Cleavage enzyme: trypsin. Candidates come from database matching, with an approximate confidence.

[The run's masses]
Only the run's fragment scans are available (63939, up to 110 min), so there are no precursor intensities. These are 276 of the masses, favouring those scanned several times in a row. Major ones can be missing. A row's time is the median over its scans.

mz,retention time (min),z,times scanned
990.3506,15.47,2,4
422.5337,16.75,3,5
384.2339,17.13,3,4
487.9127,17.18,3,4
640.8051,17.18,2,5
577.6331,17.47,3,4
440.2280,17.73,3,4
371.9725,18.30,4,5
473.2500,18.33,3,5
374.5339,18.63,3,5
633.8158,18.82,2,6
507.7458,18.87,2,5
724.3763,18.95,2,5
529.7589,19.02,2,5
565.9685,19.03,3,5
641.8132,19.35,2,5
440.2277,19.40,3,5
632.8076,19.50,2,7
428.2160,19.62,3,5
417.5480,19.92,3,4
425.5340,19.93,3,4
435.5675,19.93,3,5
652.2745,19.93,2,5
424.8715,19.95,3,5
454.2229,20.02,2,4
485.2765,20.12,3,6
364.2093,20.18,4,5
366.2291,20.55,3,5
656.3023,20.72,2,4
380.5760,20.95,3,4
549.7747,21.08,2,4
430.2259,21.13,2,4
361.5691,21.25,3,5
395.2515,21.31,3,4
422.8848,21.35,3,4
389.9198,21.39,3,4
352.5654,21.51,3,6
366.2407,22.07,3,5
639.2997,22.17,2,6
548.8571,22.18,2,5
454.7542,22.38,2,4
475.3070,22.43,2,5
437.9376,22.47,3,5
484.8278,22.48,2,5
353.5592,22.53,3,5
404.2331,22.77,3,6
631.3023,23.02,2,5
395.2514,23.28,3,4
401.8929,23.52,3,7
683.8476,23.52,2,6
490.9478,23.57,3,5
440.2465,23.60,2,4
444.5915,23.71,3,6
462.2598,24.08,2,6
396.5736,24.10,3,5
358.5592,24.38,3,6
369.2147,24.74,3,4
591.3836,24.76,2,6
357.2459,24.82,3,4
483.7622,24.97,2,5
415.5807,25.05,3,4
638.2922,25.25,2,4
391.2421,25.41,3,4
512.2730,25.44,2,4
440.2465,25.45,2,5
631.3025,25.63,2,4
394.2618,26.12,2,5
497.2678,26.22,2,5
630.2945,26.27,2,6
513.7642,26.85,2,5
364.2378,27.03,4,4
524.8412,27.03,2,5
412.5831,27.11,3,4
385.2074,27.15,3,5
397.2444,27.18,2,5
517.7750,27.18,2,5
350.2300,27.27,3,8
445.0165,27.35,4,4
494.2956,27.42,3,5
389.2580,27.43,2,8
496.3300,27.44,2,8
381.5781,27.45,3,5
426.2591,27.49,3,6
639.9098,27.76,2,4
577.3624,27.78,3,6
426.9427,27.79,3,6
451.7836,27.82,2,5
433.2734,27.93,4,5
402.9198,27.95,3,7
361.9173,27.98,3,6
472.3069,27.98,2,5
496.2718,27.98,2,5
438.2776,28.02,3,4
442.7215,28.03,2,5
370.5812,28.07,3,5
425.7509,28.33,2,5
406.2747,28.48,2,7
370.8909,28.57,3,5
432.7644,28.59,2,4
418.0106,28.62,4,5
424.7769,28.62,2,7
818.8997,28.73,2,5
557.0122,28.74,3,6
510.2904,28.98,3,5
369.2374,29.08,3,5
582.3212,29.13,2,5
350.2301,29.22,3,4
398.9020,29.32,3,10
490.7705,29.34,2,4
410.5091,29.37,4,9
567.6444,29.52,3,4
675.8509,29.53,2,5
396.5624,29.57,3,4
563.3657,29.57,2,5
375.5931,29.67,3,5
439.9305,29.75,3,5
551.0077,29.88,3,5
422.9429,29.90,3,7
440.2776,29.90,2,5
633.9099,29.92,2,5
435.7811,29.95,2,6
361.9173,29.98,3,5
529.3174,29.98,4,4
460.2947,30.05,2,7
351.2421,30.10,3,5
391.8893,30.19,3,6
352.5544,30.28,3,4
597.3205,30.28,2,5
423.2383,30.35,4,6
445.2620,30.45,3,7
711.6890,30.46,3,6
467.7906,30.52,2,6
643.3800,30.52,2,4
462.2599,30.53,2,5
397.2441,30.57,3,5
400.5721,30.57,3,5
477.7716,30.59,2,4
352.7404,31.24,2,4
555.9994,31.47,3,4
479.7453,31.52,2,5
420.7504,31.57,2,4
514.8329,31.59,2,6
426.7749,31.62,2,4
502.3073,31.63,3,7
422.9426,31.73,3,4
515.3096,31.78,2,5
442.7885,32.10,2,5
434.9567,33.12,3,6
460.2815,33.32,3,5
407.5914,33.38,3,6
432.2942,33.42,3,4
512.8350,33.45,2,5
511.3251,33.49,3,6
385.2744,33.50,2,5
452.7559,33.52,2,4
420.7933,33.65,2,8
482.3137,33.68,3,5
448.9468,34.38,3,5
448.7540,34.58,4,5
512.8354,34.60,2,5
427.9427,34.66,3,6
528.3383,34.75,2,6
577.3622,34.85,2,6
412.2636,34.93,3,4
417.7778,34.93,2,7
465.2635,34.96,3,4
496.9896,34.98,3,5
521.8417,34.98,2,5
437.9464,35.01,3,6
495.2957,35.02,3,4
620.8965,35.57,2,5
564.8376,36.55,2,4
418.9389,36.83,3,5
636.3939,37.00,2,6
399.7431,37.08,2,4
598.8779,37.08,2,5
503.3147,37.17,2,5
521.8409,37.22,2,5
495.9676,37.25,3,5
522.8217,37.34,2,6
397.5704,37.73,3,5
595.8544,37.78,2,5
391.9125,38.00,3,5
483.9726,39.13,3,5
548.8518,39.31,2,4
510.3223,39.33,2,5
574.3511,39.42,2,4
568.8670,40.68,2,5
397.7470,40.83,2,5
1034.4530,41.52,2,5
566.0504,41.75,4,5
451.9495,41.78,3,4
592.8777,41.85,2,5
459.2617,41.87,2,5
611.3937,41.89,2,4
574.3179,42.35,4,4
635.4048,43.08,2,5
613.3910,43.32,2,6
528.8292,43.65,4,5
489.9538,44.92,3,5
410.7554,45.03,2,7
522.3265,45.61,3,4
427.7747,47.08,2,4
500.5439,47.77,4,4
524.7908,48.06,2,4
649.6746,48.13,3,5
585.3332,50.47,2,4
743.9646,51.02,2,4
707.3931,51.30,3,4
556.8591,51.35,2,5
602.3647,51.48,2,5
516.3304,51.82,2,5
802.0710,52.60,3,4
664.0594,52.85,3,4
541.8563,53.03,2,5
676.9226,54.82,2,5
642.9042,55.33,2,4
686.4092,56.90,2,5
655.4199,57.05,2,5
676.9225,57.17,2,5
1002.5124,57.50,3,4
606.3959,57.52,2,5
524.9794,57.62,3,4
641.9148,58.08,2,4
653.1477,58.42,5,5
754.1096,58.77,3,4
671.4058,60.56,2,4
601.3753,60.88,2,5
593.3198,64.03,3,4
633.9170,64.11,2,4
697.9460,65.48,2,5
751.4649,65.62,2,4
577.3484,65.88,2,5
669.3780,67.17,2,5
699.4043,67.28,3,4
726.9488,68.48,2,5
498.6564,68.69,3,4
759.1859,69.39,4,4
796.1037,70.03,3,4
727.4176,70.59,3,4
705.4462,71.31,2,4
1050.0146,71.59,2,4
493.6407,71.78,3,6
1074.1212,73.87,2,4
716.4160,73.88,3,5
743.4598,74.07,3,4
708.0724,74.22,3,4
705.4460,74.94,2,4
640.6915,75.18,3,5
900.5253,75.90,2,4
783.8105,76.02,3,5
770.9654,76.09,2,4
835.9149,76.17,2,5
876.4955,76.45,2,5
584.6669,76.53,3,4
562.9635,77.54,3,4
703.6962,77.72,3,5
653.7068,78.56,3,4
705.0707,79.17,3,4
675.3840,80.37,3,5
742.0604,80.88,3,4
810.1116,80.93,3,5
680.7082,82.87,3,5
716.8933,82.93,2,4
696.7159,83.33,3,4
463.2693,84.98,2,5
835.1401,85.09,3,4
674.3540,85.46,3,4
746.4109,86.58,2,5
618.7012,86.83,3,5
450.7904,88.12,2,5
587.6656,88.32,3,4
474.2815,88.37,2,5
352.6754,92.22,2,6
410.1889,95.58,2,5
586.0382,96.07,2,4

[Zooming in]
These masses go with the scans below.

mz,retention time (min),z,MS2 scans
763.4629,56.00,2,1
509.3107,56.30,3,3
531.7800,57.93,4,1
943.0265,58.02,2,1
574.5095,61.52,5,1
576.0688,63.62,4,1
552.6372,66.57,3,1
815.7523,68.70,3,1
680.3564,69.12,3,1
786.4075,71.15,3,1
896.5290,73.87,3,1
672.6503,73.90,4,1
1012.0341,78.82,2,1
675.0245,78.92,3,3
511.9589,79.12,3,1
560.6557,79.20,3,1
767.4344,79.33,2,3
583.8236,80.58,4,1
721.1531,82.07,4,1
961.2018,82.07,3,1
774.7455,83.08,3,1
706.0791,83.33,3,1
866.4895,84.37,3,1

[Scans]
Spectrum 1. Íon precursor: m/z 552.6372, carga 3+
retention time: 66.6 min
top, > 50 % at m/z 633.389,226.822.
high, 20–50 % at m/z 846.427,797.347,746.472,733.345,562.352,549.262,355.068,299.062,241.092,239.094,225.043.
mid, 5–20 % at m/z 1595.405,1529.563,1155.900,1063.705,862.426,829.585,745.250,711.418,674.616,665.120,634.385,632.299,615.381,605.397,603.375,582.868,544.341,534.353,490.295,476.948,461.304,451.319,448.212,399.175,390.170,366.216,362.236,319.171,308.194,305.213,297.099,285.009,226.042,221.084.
Fragment matches: y3 = 319.171; y4 = 448.212; y5 = 549.262; y7 = 797.347; y7++ = 399.175; b1 = 362.236; b2 = 461.304; b3 = 562.352; b4 = 633.389; b5 = 746.472; y6-CH4SO = 632.299; y7-CH4SO = 733.345; y7-H2O++ = 390.170; y8-CH4SO = 846.427; b3-H2O = 544.341; b4-H2O = 615.381; a3 = 534.353; a4 = 605.397; intact tag = 305.213
Likeliest peptide: [TMTpro]-GVTAIITM[Oxidation]TESGR, 99%

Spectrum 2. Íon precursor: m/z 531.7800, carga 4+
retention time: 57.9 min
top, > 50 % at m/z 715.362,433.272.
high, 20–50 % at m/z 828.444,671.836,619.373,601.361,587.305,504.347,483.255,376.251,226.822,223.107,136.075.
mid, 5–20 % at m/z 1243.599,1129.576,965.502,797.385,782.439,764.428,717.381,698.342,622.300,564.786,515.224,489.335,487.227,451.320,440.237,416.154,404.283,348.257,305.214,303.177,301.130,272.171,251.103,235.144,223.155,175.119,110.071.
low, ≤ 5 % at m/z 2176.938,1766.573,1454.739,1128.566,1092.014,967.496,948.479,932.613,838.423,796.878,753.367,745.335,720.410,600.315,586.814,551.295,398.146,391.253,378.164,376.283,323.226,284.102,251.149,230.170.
Fragment matches: y1 = 175.119; y2 = 303.177; y3 = 440.237; y4 = 587.305; y5 = 715.362; y6 = 828.444; y7 = 965.502; y7++ = 483.255; y8 = 1128.566; y8++ = 564.786; y9 = 1243.599; y9++ = 622.300; y10++ = 671.836; y11++ = 753.367; y12++ = 796.878; b1 = 376.251; b2 = 433.272; b4 = 619.373; b5 = 782.439; y5-NH3 = 698.342; y7-NH3 = 948.479; b4-H2O = 601.361; b5-H2O = 764.428; a1 = 348.257; a3 = 504.347; int(SY-CO) = 223.107; int(HI-CO) = 223.155; int(SY) = 251.103; int(HI) = 251.149; int(YH) = 301.130; int(YVD) = 378.164; int(DYH) = 416.154; int(VDYH) = 515.224; imm H = 110.071; imm Y = 136.075; intact tag = 305.214; y12++ isotope = 797.385; y8 isotope = 1129.576
Likeliest peptide: [TMTpro]-AGVSYVDYHIQFHQR, 99%

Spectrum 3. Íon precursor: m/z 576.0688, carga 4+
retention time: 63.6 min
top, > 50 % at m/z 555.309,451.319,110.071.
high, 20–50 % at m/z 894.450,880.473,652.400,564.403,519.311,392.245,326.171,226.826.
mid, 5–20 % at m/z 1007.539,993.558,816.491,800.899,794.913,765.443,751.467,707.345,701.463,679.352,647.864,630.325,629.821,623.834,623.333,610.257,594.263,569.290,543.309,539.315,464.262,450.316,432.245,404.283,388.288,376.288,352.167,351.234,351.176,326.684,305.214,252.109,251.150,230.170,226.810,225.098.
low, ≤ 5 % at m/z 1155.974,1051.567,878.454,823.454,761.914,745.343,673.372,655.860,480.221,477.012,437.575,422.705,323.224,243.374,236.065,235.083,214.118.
Fragment matches: nothing assigned
Likeliest peptide: no peptide assigned

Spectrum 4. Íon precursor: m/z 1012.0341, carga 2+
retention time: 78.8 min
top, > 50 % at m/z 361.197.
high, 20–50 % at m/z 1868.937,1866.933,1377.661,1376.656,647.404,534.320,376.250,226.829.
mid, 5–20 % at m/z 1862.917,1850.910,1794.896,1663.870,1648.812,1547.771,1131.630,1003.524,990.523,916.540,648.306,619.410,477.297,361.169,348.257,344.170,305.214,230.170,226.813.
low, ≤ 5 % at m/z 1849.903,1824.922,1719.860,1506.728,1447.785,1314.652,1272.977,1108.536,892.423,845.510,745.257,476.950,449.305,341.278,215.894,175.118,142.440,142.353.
Fragment matches: y1 = 175.118; y2 = 361.197; y5 = 648.306; y12 = 1376.656; b1 = 376.250; b2 = 477.297; b3 = 534.320; b4 = 647.404; b6 = 845.510; b7 = 916.540; b9 = 1131.630; y2-NH3 = 344.170; a1 = 348.257; a2 = 449.305; a4 = 619.410; p-NH3++ = 1003.524; intact tag = 305.214
Likeliest peptide: [TMTpro]-ATGLPTATNMIATDWR, 99%

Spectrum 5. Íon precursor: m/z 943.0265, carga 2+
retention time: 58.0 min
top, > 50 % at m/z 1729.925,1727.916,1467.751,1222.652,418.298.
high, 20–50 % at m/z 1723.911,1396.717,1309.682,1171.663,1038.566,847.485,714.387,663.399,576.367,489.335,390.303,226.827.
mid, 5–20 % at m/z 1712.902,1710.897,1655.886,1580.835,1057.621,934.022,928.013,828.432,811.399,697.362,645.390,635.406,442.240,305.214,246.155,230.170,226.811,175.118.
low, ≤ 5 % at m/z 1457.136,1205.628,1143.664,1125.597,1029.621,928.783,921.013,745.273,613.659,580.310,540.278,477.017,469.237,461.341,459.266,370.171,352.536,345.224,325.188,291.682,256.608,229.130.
Fragment matches: y1 = 175.118; y2 = 246.155; y3 = 345.224; y4 = 459.266; y7 = 714.387; y8 = 828.432; y10 = 1038.566; y11 = 1125.597; y12 = 1222.652; y13 = 1309.682; y14 = 1396.717; y15 = 1467.751; b1 = 418.298; b2 = 489.335; b3 = 576.367; b4 = 663.399; b6 = 847.485; b8 = 1057.621; b9 = 1171.663; y2-NH3 = 229.130; y4-NH3 = 442.240; y7-NH3 = 697.362; y8-NH3 = 811.399; y12-NH3 = 1205.628; b4-H2O = 645.390; a1 = 390.303; a2 = 461.341; a4 = 635.406; a8 = 1029.621; a9 = 1143.664; p-H2O++ = 934.022; int(PLN) = 325.188; int(NPGT) = 370.171; int(PGTNV) = 469.237; int(PGTNVA) = 540.278; int(PLNPGT) = 580.310; intact tag = 305.214
Likeliest peptide: [TMTpro]-LASSPSPLNPGTNVAR, 99%

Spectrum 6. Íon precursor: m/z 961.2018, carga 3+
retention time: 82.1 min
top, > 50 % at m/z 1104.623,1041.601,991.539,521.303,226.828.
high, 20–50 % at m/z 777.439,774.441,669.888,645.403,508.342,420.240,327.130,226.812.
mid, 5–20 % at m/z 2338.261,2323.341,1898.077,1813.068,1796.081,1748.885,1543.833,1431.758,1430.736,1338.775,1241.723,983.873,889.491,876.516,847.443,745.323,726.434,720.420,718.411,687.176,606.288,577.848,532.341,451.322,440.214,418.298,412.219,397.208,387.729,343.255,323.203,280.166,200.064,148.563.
Fragment matches: y1 = 451.322; y2 = 508.342; y3 = 645.403; y3++ = 323.203; y4 = 774.441; y4++ = 387.729; y7 = 1041.601; y7++ = 521.303; y8++ = 577.848; y9 = 1241.723; y10 = 1338.775; y10++ = 669.888; y11++ = 726.434; y15++ = 889.491; b1 = 418.298; b2 = 532.341; b4 = 720.420; b5 = 777.439; b6 = 876.516; b7 = 991.539; b8 = 1104.623; b12 = 1430.736; b13 = 1543.833; int(PGGD) = 327.130; int(PGIE) = 397.208; int(PGGDL) = 440.214
Likeliest peptide: [TMTpro]-LNTSGVDLPGGDLPSLPGIEHGK[TMTpro], 99%

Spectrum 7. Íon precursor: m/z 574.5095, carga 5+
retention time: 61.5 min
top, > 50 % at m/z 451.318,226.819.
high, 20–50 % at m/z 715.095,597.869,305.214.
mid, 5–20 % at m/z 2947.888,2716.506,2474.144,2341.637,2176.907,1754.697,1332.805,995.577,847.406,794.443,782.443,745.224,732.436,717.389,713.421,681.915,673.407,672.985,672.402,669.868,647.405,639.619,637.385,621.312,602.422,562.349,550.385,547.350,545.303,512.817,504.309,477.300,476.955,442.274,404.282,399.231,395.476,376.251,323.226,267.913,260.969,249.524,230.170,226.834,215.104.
Fragment matches: nothing assigned
Likeliest peptide: none found

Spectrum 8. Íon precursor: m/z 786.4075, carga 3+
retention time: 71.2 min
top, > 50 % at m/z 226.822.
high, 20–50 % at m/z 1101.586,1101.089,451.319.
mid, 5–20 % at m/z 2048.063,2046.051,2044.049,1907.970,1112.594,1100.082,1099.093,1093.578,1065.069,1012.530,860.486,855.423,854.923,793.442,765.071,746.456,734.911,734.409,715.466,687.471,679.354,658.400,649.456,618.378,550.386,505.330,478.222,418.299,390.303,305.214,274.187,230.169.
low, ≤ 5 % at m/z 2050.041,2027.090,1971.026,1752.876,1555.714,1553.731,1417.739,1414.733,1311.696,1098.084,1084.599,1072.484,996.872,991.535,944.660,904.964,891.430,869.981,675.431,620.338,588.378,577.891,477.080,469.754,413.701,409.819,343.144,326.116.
Fragment matches: y1 = 451.319; y2 = 588.378; y4 = 746.456; y5 = 860.486; y6 = 991.535; b4 = 679.354; b6-CH4SO = 891.430; p-CH4SO+++ = 765.071; intact tag = 305.214
Likeliest peptide: [TMTpro]-SSEAM[Oxidation]ELLNAMNTGHK[TMTpro], 90%

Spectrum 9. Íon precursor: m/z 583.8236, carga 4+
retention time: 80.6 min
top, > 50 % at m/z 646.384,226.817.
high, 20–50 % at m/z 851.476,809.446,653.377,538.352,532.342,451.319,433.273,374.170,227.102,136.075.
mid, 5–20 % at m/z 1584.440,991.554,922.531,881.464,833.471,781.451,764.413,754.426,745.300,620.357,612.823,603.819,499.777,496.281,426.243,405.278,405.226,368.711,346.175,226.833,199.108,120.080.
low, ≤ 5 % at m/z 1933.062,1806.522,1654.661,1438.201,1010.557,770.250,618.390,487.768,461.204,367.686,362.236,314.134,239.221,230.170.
Fragment matches: y1 = 451.319; y2 = 538.352; y3 = 653.377; y4 = 754.426; y5 = 851.476; y5++ = 426.243; y6++ = 499.777; y8++ = 612.823; b1 = 362.236; b2 = 433.273; b3 = 532.342; b4 = 646.384; b5 = 809.446; b6 = 922.531; y4-H2O++ = 368.711; y5-H2O = 833.471; y8-H2O++ = 603.819; b7-H2O = 991.554; a2 = 405.278; a4 = 618.390; a5 = 781.451; int(PT) = 199.108; int(PE) = 227.102; int(PTD) = 314.134; int(FPT) = 346.175; int(PEF) = 374.170; int(FPTD) = 461.204; imm F = 120.080; imm Y = 136.075
Likeliest peptide: [TMTpro]-GAVNYLSVPEFPTDSK[TMTpro], 99%

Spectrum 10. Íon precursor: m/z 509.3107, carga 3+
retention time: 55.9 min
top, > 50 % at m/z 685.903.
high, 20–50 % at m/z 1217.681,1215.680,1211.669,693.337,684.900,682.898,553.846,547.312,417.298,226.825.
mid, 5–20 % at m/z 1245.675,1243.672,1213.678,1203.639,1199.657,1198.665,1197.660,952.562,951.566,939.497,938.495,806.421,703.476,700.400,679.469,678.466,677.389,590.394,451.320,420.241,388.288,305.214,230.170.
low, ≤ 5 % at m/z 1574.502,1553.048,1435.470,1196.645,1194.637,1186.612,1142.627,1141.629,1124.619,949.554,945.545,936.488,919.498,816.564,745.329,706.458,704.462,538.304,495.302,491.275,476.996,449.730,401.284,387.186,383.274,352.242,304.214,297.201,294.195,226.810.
Fragment matches: y1 = 451.320; y2++ = 304.214; y4++ = 417.298; y7++ = 553.846; b1 = 420.241; b2 = 491.275; b4 = 693.337; b5 = 806.421; b6 = 919.498; b7++ = 538.304; y2-NH3 = 590.394; y3-NH3 = 703.476; y3-NH3++ = 352.242; y4-NH3 = 816.564; int(LLR) = 383.274; int(ASDL) = 387.186; intact tag = 305.214
Likeliest peptide: [TMTpro]-DASDLLRK[TMTpro], 99%

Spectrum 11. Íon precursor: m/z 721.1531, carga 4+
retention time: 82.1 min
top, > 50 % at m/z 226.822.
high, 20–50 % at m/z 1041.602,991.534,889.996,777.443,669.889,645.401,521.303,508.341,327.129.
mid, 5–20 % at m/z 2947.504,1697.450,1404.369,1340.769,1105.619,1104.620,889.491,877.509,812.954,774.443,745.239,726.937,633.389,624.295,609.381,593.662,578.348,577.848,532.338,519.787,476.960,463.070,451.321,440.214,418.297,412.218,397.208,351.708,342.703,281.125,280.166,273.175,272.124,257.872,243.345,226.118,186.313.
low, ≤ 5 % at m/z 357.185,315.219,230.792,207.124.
The same neutral mass as scan 6, at another charge and at about the same time. The peaks in common include that scan's y2, y3, y4, y7, y7++, y8++, y10++ and y15++.
Fragment matches: y1 = 451.321; y2 = 508.341; y3 = 645.401; y4 = 774.443; y7 = 1041.602; y7++ = 521.303; y8++ = 577.848; y10++ = 669.889; y15++ = 889.491; b1 = 418.297; b2 = 532.338; b3 = 633.389; b5 = 777.443; b7 = 991.534; b8 = 1104.620; int(GVD) = 272.124; int(PGGD) = 327.129; int(PGIE) = 397.208; int(PGGDL) = 440.214; y8++ isotope = 578.348; y15++ isotope = 889.996; b8 isotope = 1105.619
Likeliest peptide: [TMTpro]-LNTSGVDLPGGDLPSLPGIEHGK[TMTpro], 99%

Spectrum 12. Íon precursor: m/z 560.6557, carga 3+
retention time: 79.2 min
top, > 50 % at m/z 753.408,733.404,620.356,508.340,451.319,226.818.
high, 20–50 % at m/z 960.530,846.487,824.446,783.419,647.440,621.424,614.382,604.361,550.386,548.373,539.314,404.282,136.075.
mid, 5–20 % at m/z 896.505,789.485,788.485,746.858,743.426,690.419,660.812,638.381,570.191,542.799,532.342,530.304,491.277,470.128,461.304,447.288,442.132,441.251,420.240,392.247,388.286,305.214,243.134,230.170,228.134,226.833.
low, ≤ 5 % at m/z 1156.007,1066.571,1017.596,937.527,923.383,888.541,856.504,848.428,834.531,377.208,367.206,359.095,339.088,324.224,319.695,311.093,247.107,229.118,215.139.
Fragment matches: y1 = 451.319; y2 = 614.382; y3 = 743.426; y4 = 856.504; b1 = 392.247; b2 = 539.314; b3 = 638.381; b4 = 753.408; b5 = 824.446; b6 = 937.527; b7 = 1066.571; y4-NH3++ = 420.240; imm Y = 136.075; intact tag = 305.214
Likeliest peptide: [TMTpro]-SFVDALEYK[TMTpro], 99%

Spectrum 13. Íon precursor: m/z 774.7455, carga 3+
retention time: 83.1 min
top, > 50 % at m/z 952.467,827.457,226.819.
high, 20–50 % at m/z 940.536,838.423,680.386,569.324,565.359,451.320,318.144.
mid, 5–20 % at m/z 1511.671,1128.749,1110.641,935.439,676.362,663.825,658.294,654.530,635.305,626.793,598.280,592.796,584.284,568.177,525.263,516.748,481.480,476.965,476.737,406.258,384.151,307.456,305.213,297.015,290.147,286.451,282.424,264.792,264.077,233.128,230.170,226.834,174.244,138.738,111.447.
Fragment matches: y1 = 451.320; y2 = 565.359; y3 = 680.386; y4 = 827.457; y5 = 940.536; y7 = 1110.641; b1 = 406.258; b2 = 569.324; b5 = 838.423; b6 = 952.467; b6-NH3 = 935.439; int(YPG) = 318.144; int(PGDN) = 384.151; intact tag = 305.213
Likeliest peptide: [TMTpro]-TYPGDNPYGLIFDNK[TMTpro], 99%

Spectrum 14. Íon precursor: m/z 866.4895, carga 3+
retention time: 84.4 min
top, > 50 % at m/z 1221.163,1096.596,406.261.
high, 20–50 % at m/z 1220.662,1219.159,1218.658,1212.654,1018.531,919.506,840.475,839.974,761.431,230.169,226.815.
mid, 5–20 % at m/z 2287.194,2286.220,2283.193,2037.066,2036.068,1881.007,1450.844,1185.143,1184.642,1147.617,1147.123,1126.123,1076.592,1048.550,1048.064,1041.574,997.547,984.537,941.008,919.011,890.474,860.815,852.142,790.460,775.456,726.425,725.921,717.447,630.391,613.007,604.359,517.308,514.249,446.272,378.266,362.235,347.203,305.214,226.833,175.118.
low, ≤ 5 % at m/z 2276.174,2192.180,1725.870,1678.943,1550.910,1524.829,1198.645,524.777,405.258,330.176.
Fragment matches: y1 = 175.118; y3 = 347.203; y4 = 446.272; y5 = 517.308; y6 = 630.391; y7 = 761.431; y8 = 890.474; y9 = 1018.531; y10 = 1450.844; y10++ = 725.921; y11++ = 775.456; y12 = 1678.943; y12++ = 839.974; y14 = 1881.007; y14++ = 941.008; y15++ = 997.547; y16++ = 1048.064; y17 = 2192.180; y17++ = 1096.596; b1 = 406.261; b3 = 604.359; b4 = 717.447; b6 = 919.506; b7 = 1048.550; b8 = 1147.617; b9++ = 790.460; b11++ = 919.011; b12++ = 984.537; b14++ = 1076.592; b15++ = 1126.123; y3-NH3 = 330.176; a1 = 378.266; p-NH3+++ = 860.815; int(PTISD) = 514.249; intact tag = 305.214; y10++ isotope = 726.425; y12++ isotope = 840.475
Likeliest peptide: [TMTpro]-TPTISDEVK[TMTpro]QEMLAVATR, 99%

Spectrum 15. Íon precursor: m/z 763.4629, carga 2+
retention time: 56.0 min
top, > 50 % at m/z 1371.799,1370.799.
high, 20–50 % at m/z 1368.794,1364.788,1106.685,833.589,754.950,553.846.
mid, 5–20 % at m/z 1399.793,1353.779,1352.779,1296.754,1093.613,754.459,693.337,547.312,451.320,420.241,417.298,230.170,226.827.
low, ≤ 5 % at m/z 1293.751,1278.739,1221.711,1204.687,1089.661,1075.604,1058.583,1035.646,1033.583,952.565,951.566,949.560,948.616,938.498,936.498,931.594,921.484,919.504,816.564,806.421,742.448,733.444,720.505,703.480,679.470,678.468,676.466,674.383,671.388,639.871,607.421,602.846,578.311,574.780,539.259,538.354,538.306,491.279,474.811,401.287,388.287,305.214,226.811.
Same neutral mass as scan 10, at another charge and at about the same time. Recurring here: that scan's b2, b4, b5, b6, b7++, y1, y4++ and y7++.
Fragment matches: y1 = 451.320; y2 = 607.421; y3 = 720.505; y4 = 833.589; y4++ = 417.298; y5 = 948.616; y5++ = 474.811; y6 = 1035.646; y7 = 1106.685; y7++ = 553.846; b1 = 420.241; b2 = 491.279; b3 = 578.311; b4 = 693.337; b5 = 806.421; b6 = 919.504; b7 = 1075.604; b7++ = 538.306; y3-NH3 = 703.480; y4-NH3 = 816.564; y5-NH3 = 931.594; y7-NH3 = 1089.661; b7-NH3 = 1058.583; p-H2O++ = 754.459; p-NH3++ = 754.950; intact tag = 305.214
Likeliest peptide: [TMTpro]-DASDLLRK[TMTpro], 99%

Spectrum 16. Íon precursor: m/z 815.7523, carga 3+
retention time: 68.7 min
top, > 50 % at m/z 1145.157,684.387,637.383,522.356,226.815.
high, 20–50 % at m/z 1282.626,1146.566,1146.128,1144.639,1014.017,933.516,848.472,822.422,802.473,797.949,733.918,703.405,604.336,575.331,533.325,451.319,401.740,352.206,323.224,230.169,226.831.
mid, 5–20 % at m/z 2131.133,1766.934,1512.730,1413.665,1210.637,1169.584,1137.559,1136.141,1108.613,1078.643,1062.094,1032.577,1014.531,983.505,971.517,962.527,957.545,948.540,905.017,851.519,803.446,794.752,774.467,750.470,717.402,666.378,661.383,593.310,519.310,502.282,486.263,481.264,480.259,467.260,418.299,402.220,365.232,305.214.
Fragment matches: y5 = 575.331; y9 = 983.505; y13 = 1282.626; y14 = 1413.665; y15 = 1512.730; b3 = 604.336; b4 = 703.405; b5 = 802.473; b6 = 933.516; b7 = 1032.577; intact tag = 305.214
Likeliest peptide: [TMTpro]-NANVVMVMGGNAAEAHPVGFR, 90%

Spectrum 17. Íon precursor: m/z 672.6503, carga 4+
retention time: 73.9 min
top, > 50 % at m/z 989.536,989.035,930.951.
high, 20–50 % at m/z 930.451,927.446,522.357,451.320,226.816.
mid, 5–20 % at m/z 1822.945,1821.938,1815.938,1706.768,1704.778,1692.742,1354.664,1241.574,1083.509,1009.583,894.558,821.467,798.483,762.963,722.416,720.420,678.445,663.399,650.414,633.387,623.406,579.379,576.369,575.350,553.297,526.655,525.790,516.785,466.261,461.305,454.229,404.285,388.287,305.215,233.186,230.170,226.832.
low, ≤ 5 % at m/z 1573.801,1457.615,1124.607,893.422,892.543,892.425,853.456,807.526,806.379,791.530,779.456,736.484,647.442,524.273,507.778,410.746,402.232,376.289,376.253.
Fragment matches: y1 = 451.320; y2 = 522.357; y3 = 650.414; y4 = 779.456; y5 = 892.543; y8++ = 762.963; b1 = 376.253; b3 = 576.369; b4 = 663.399; b5 = 720.420; b6 = 821.467; b10++ = 798.483; y3-NH3 = 633.387; intact tag = 305.215
Likeliest peptide: [TMTpro]-ASLSGTQTIK[TMTpro]AELEQAK[TMTpro], 99%

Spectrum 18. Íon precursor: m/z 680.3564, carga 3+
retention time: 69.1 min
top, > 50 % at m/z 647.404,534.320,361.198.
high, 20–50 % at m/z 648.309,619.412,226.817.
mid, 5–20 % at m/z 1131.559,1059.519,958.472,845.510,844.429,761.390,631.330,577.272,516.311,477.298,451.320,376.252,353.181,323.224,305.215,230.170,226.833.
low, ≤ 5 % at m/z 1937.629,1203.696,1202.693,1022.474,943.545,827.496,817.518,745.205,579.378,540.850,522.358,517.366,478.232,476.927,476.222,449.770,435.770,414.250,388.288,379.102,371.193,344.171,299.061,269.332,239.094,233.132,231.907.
Compared with scan 4, the neutral mass is about 15.99 Da heavier. The peaks in common include scan 4's b1, b2, b3, b4, b6, y2 and y5.
Fragment matches: y2 = 361.198; y3 = 476.222; y4 = 577.272; y5 = 648.309; y6 = 761.390; y8 = 1022.474; b1 = 376.252; b2 = 477.298; b3 = 534.320; b4 = 647.404; b6 = 845.510; y2-NH3 = 344.171; y7-CH4SO = 844.429; y8-CH4SO = 958.472; y9-CH4SO = 1059.519; b3-H2O = 516.311; b6-H2O = 827.496; a4 = 619.412; int(PTAT) = 371.193; intact tag = 305.215
Likeliest peptide: [TMTpro]-ATGLPTATNM[Oxidation]IATDWR, 99%

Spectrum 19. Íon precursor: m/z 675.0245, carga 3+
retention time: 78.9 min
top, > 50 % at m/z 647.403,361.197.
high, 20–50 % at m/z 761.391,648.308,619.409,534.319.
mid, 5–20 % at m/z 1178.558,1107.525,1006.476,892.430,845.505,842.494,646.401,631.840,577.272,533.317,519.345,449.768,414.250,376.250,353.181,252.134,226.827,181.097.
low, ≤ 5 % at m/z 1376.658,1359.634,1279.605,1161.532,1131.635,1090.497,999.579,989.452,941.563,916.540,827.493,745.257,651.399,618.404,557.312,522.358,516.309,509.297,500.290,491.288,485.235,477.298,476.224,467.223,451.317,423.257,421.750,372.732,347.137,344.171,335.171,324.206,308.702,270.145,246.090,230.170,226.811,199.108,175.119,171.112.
Same neutral mass as scan 4, in a different charge state and at about the same time. Shared peaks include scan 4's b4, b6, b7, b9, y1, y2, y5 and y12.
Fragment matches: y1 = 175.119; y2 = 361.197; y3 = 476.224; y4 = 577.272; y5 = 648.308; y6 = 761.391; y7 = 892.430; y8 = 1006.476; y9 = 1107.525; y10 = 1178.558; y11 = 1279.605; y12 = 1376.658; b1 = 376.250; b2 = 477.298; b3 = 534.319; b4 = 647.403; b6 = 845.505; b7 = 916.540; b9 = 1131.635; y2-NH3 = 344.171; y8-NH3 = 989.452; y9-NH3 = 1090.497; y10-NH3 = 1161.532; y12-NH3 = 1359.634; b3-H2O = 516.309; b6-H2O = 827.493; b8-H2O = 999.579; a4 = 619.409; int(GL) = 171.112; int(PT-H2O) = 181.097; int(PT) = 199.108; int(NM) = 246.090; int(PTA-H2O) = 252.134; int(PTA) = 270.145; int(TNM) = 347.137; int(PTATN) = 485.235
Likeliest peptide: [TMTpro]-ATGLPTATNMIATDWR, 99%

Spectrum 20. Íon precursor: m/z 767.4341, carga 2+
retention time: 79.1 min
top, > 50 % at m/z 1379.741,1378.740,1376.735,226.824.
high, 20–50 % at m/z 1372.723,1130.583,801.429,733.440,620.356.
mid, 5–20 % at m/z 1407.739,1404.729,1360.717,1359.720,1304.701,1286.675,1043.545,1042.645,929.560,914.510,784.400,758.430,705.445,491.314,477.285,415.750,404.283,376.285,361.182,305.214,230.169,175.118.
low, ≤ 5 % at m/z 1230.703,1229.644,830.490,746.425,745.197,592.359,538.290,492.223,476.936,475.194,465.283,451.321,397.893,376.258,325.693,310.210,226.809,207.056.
Fragment matches: y1 = 175.118; y3 = 361.182; y4 = 492.223; y7 = 801.429; y8 = 914.510; y9 = 1043.545; y10 = 1130.583; b1 = 404.283; b2 = 491.314; b3 = 620.356; b4 = 733.440; b5 = 830.490; b6 = 929.560; b7 = 1042.645; b9 = 1230.703; y4-NH3 = 475.194; y7-NH3 = 784.400; a1 = 376.285; a3 = 592.359; a4 = 705.445; p-H2O++ = 758.430; int(LPV) = 310.210; intact tag = 305.214
Likeliest peptide: [TMTpro]-VSELPVLMGER, 99%

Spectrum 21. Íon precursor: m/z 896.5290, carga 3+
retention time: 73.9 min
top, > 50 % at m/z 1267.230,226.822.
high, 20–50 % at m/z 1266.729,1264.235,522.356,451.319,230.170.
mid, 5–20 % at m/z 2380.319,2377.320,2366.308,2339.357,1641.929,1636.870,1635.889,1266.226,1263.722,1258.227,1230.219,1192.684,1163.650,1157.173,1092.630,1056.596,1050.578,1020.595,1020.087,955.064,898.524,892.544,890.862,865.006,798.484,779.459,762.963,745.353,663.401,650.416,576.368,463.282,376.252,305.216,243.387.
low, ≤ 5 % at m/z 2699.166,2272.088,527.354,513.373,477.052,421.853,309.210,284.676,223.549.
Same neutral mass as scan 17, at another charge and at about the same time. The peaks in common include scan 17's b4, b10++, y1, y2, y3, y4, y5 and y8++.
Fragment matches: y1 = 451.319; y2 = 522.356; y3 = 650.416; y4 = 779.459; y5 = 892.544; y7 = 1092.630; y8++ = 762.963; y14++ = 1056.596; b1 = 376.252; b2 = 463.282; b3 = 576.368; b4 = 663.401; b8 = 1050.578; b9 = 1163.650; b10++ = 798.484; b12++ = 898.524; b13++ = 955.064; p-NH3+++ = 890.862; intact tag = 305.216
Likeliest peptide: [TMTpro]-ASLSGTQTIK[TMTpro]AELEQAK[TMTpro], 99%

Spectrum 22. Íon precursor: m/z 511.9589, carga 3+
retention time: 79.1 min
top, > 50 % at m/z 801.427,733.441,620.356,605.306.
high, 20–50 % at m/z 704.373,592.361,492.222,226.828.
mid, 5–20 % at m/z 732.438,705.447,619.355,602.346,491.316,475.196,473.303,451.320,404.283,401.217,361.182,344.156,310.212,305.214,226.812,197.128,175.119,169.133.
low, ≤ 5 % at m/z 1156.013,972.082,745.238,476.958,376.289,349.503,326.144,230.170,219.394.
Same neutral mass as scan 20, at another charge and at about the same time. The peaks in common include that scan's b1, b2, b3, b4, y1, y3, y4 and y7.
Fragment matches: y1 = 175.119; y3 = 361.182; y4 = 492.222; y5 = 605.306; y6 = 704.373; y7 = 801.427; y7++ = 401.217; b1 = 404.283; b2 = 491.316; b3 = 620.356; b4 = 733.441; y3-NH3 = 344.156; y4-NH3 = 475.196; b2-H2O = 473.303; b3-H2O = 602.346; a1 = 376.289; a3 = 592.361; a4 = 705.447; int(PV-CO) = 169.133; int(PV) = 197.128; int(LPV) = 310.212; intact tag = 305.214
Likeliest peptide: [TMTpro]-VSELPVLMGER, 99%

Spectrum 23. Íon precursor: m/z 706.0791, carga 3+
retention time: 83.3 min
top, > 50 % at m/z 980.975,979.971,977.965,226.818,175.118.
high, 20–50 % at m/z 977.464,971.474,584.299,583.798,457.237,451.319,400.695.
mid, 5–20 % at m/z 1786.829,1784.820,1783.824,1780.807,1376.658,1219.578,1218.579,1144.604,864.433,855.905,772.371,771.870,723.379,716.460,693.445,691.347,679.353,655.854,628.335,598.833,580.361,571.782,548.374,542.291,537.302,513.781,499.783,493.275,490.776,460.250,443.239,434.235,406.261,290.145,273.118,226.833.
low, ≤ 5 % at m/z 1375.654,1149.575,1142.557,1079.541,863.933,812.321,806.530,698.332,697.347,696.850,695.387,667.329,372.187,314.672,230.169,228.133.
Fragment matches: y1 = 451.319; y2 = 580.361; y3 = 693.445; y4 = 806.530; b3 = 628.335; b3++ = 314.672; b4++ = 372.187; b5++ = 400.695; b6++ = 457.237; b7++ = 513.781; b8++ = 542.291; b9++ = 598.833; b10++ = 655.854; a1 = 406.261
Likeliest peptide: [TMTpro]-EGHN[Deamidated]GLIGLNLLEK[TMTpro], 99%

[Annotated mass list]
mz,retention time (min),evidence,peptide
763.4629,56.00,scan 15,[TMTpro]-DASDLLRK[TMTpro]
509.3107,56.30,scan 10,[TMTpro]-DASDLLRK[TMTpro]
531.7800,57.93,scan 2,[TMTpro]-AGVSYVDYHIQFHQR
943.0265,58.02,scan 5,[TMTpro]-LASSPSPLNPGTNVAR
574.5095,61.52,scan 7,unknown
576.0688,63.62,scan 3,unknown
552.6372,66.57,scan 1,[TMTpro]-GVTAIITM[Oxidation]TESGR
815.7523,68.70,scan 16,[TMTpro]-NANVVMVMGGNAAEAHPVGFR
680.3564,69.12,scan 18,[TMTpro]-ATGLPTATNM[Oxidation]IATDWR
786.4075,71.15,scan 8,[TMTpro]-SSEAM[Oxidation]ELLNAMNTGHK[TMTpro]
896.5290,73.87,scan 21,[TMTpro]-ASLSGTQTIK[TMTpro]AELEQAK[TMTpro]
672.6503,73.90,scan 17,[TMTpro]-ASLSGTQTIK[TMTpro]AELEQAK[TMTpro]
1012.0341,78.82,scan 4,[TMTpro]-ATGLPTATNMIATDWR
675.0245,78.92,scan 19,[TMTpro]-ATGLPTATNMIATDWR
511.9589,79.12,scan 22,[TMTpro]-VSELPVLMGER
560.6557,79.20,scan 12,[TMTpro]-SFVDALEYK[TMTpro]
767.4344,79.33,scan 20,[TMTpro]-VSELPVLMGER
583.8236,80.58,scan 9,[TMTpro]-GAVNYLSVPEFPTDSK[TMTpro]
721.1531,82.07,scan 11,[TMTpro]-LNTSGVDLPGGDLPSLPGIEHGK[TMTpro]
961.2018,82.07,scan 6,[TMTpro]-LNTSGVDLPGGDLPSLPGIEHGK[TMTpro]
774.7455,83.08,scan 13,[TMTpro]-TYPGDNPYGLIFDNK[TMTpro]
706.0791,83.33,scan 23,[TMTpro]-EGHN[Deamidated]GLIGLNLLEK[TMTpro]
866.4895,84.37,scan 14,[TMTpro]-TPTISDEVK[TMTpro]QEMLAVATR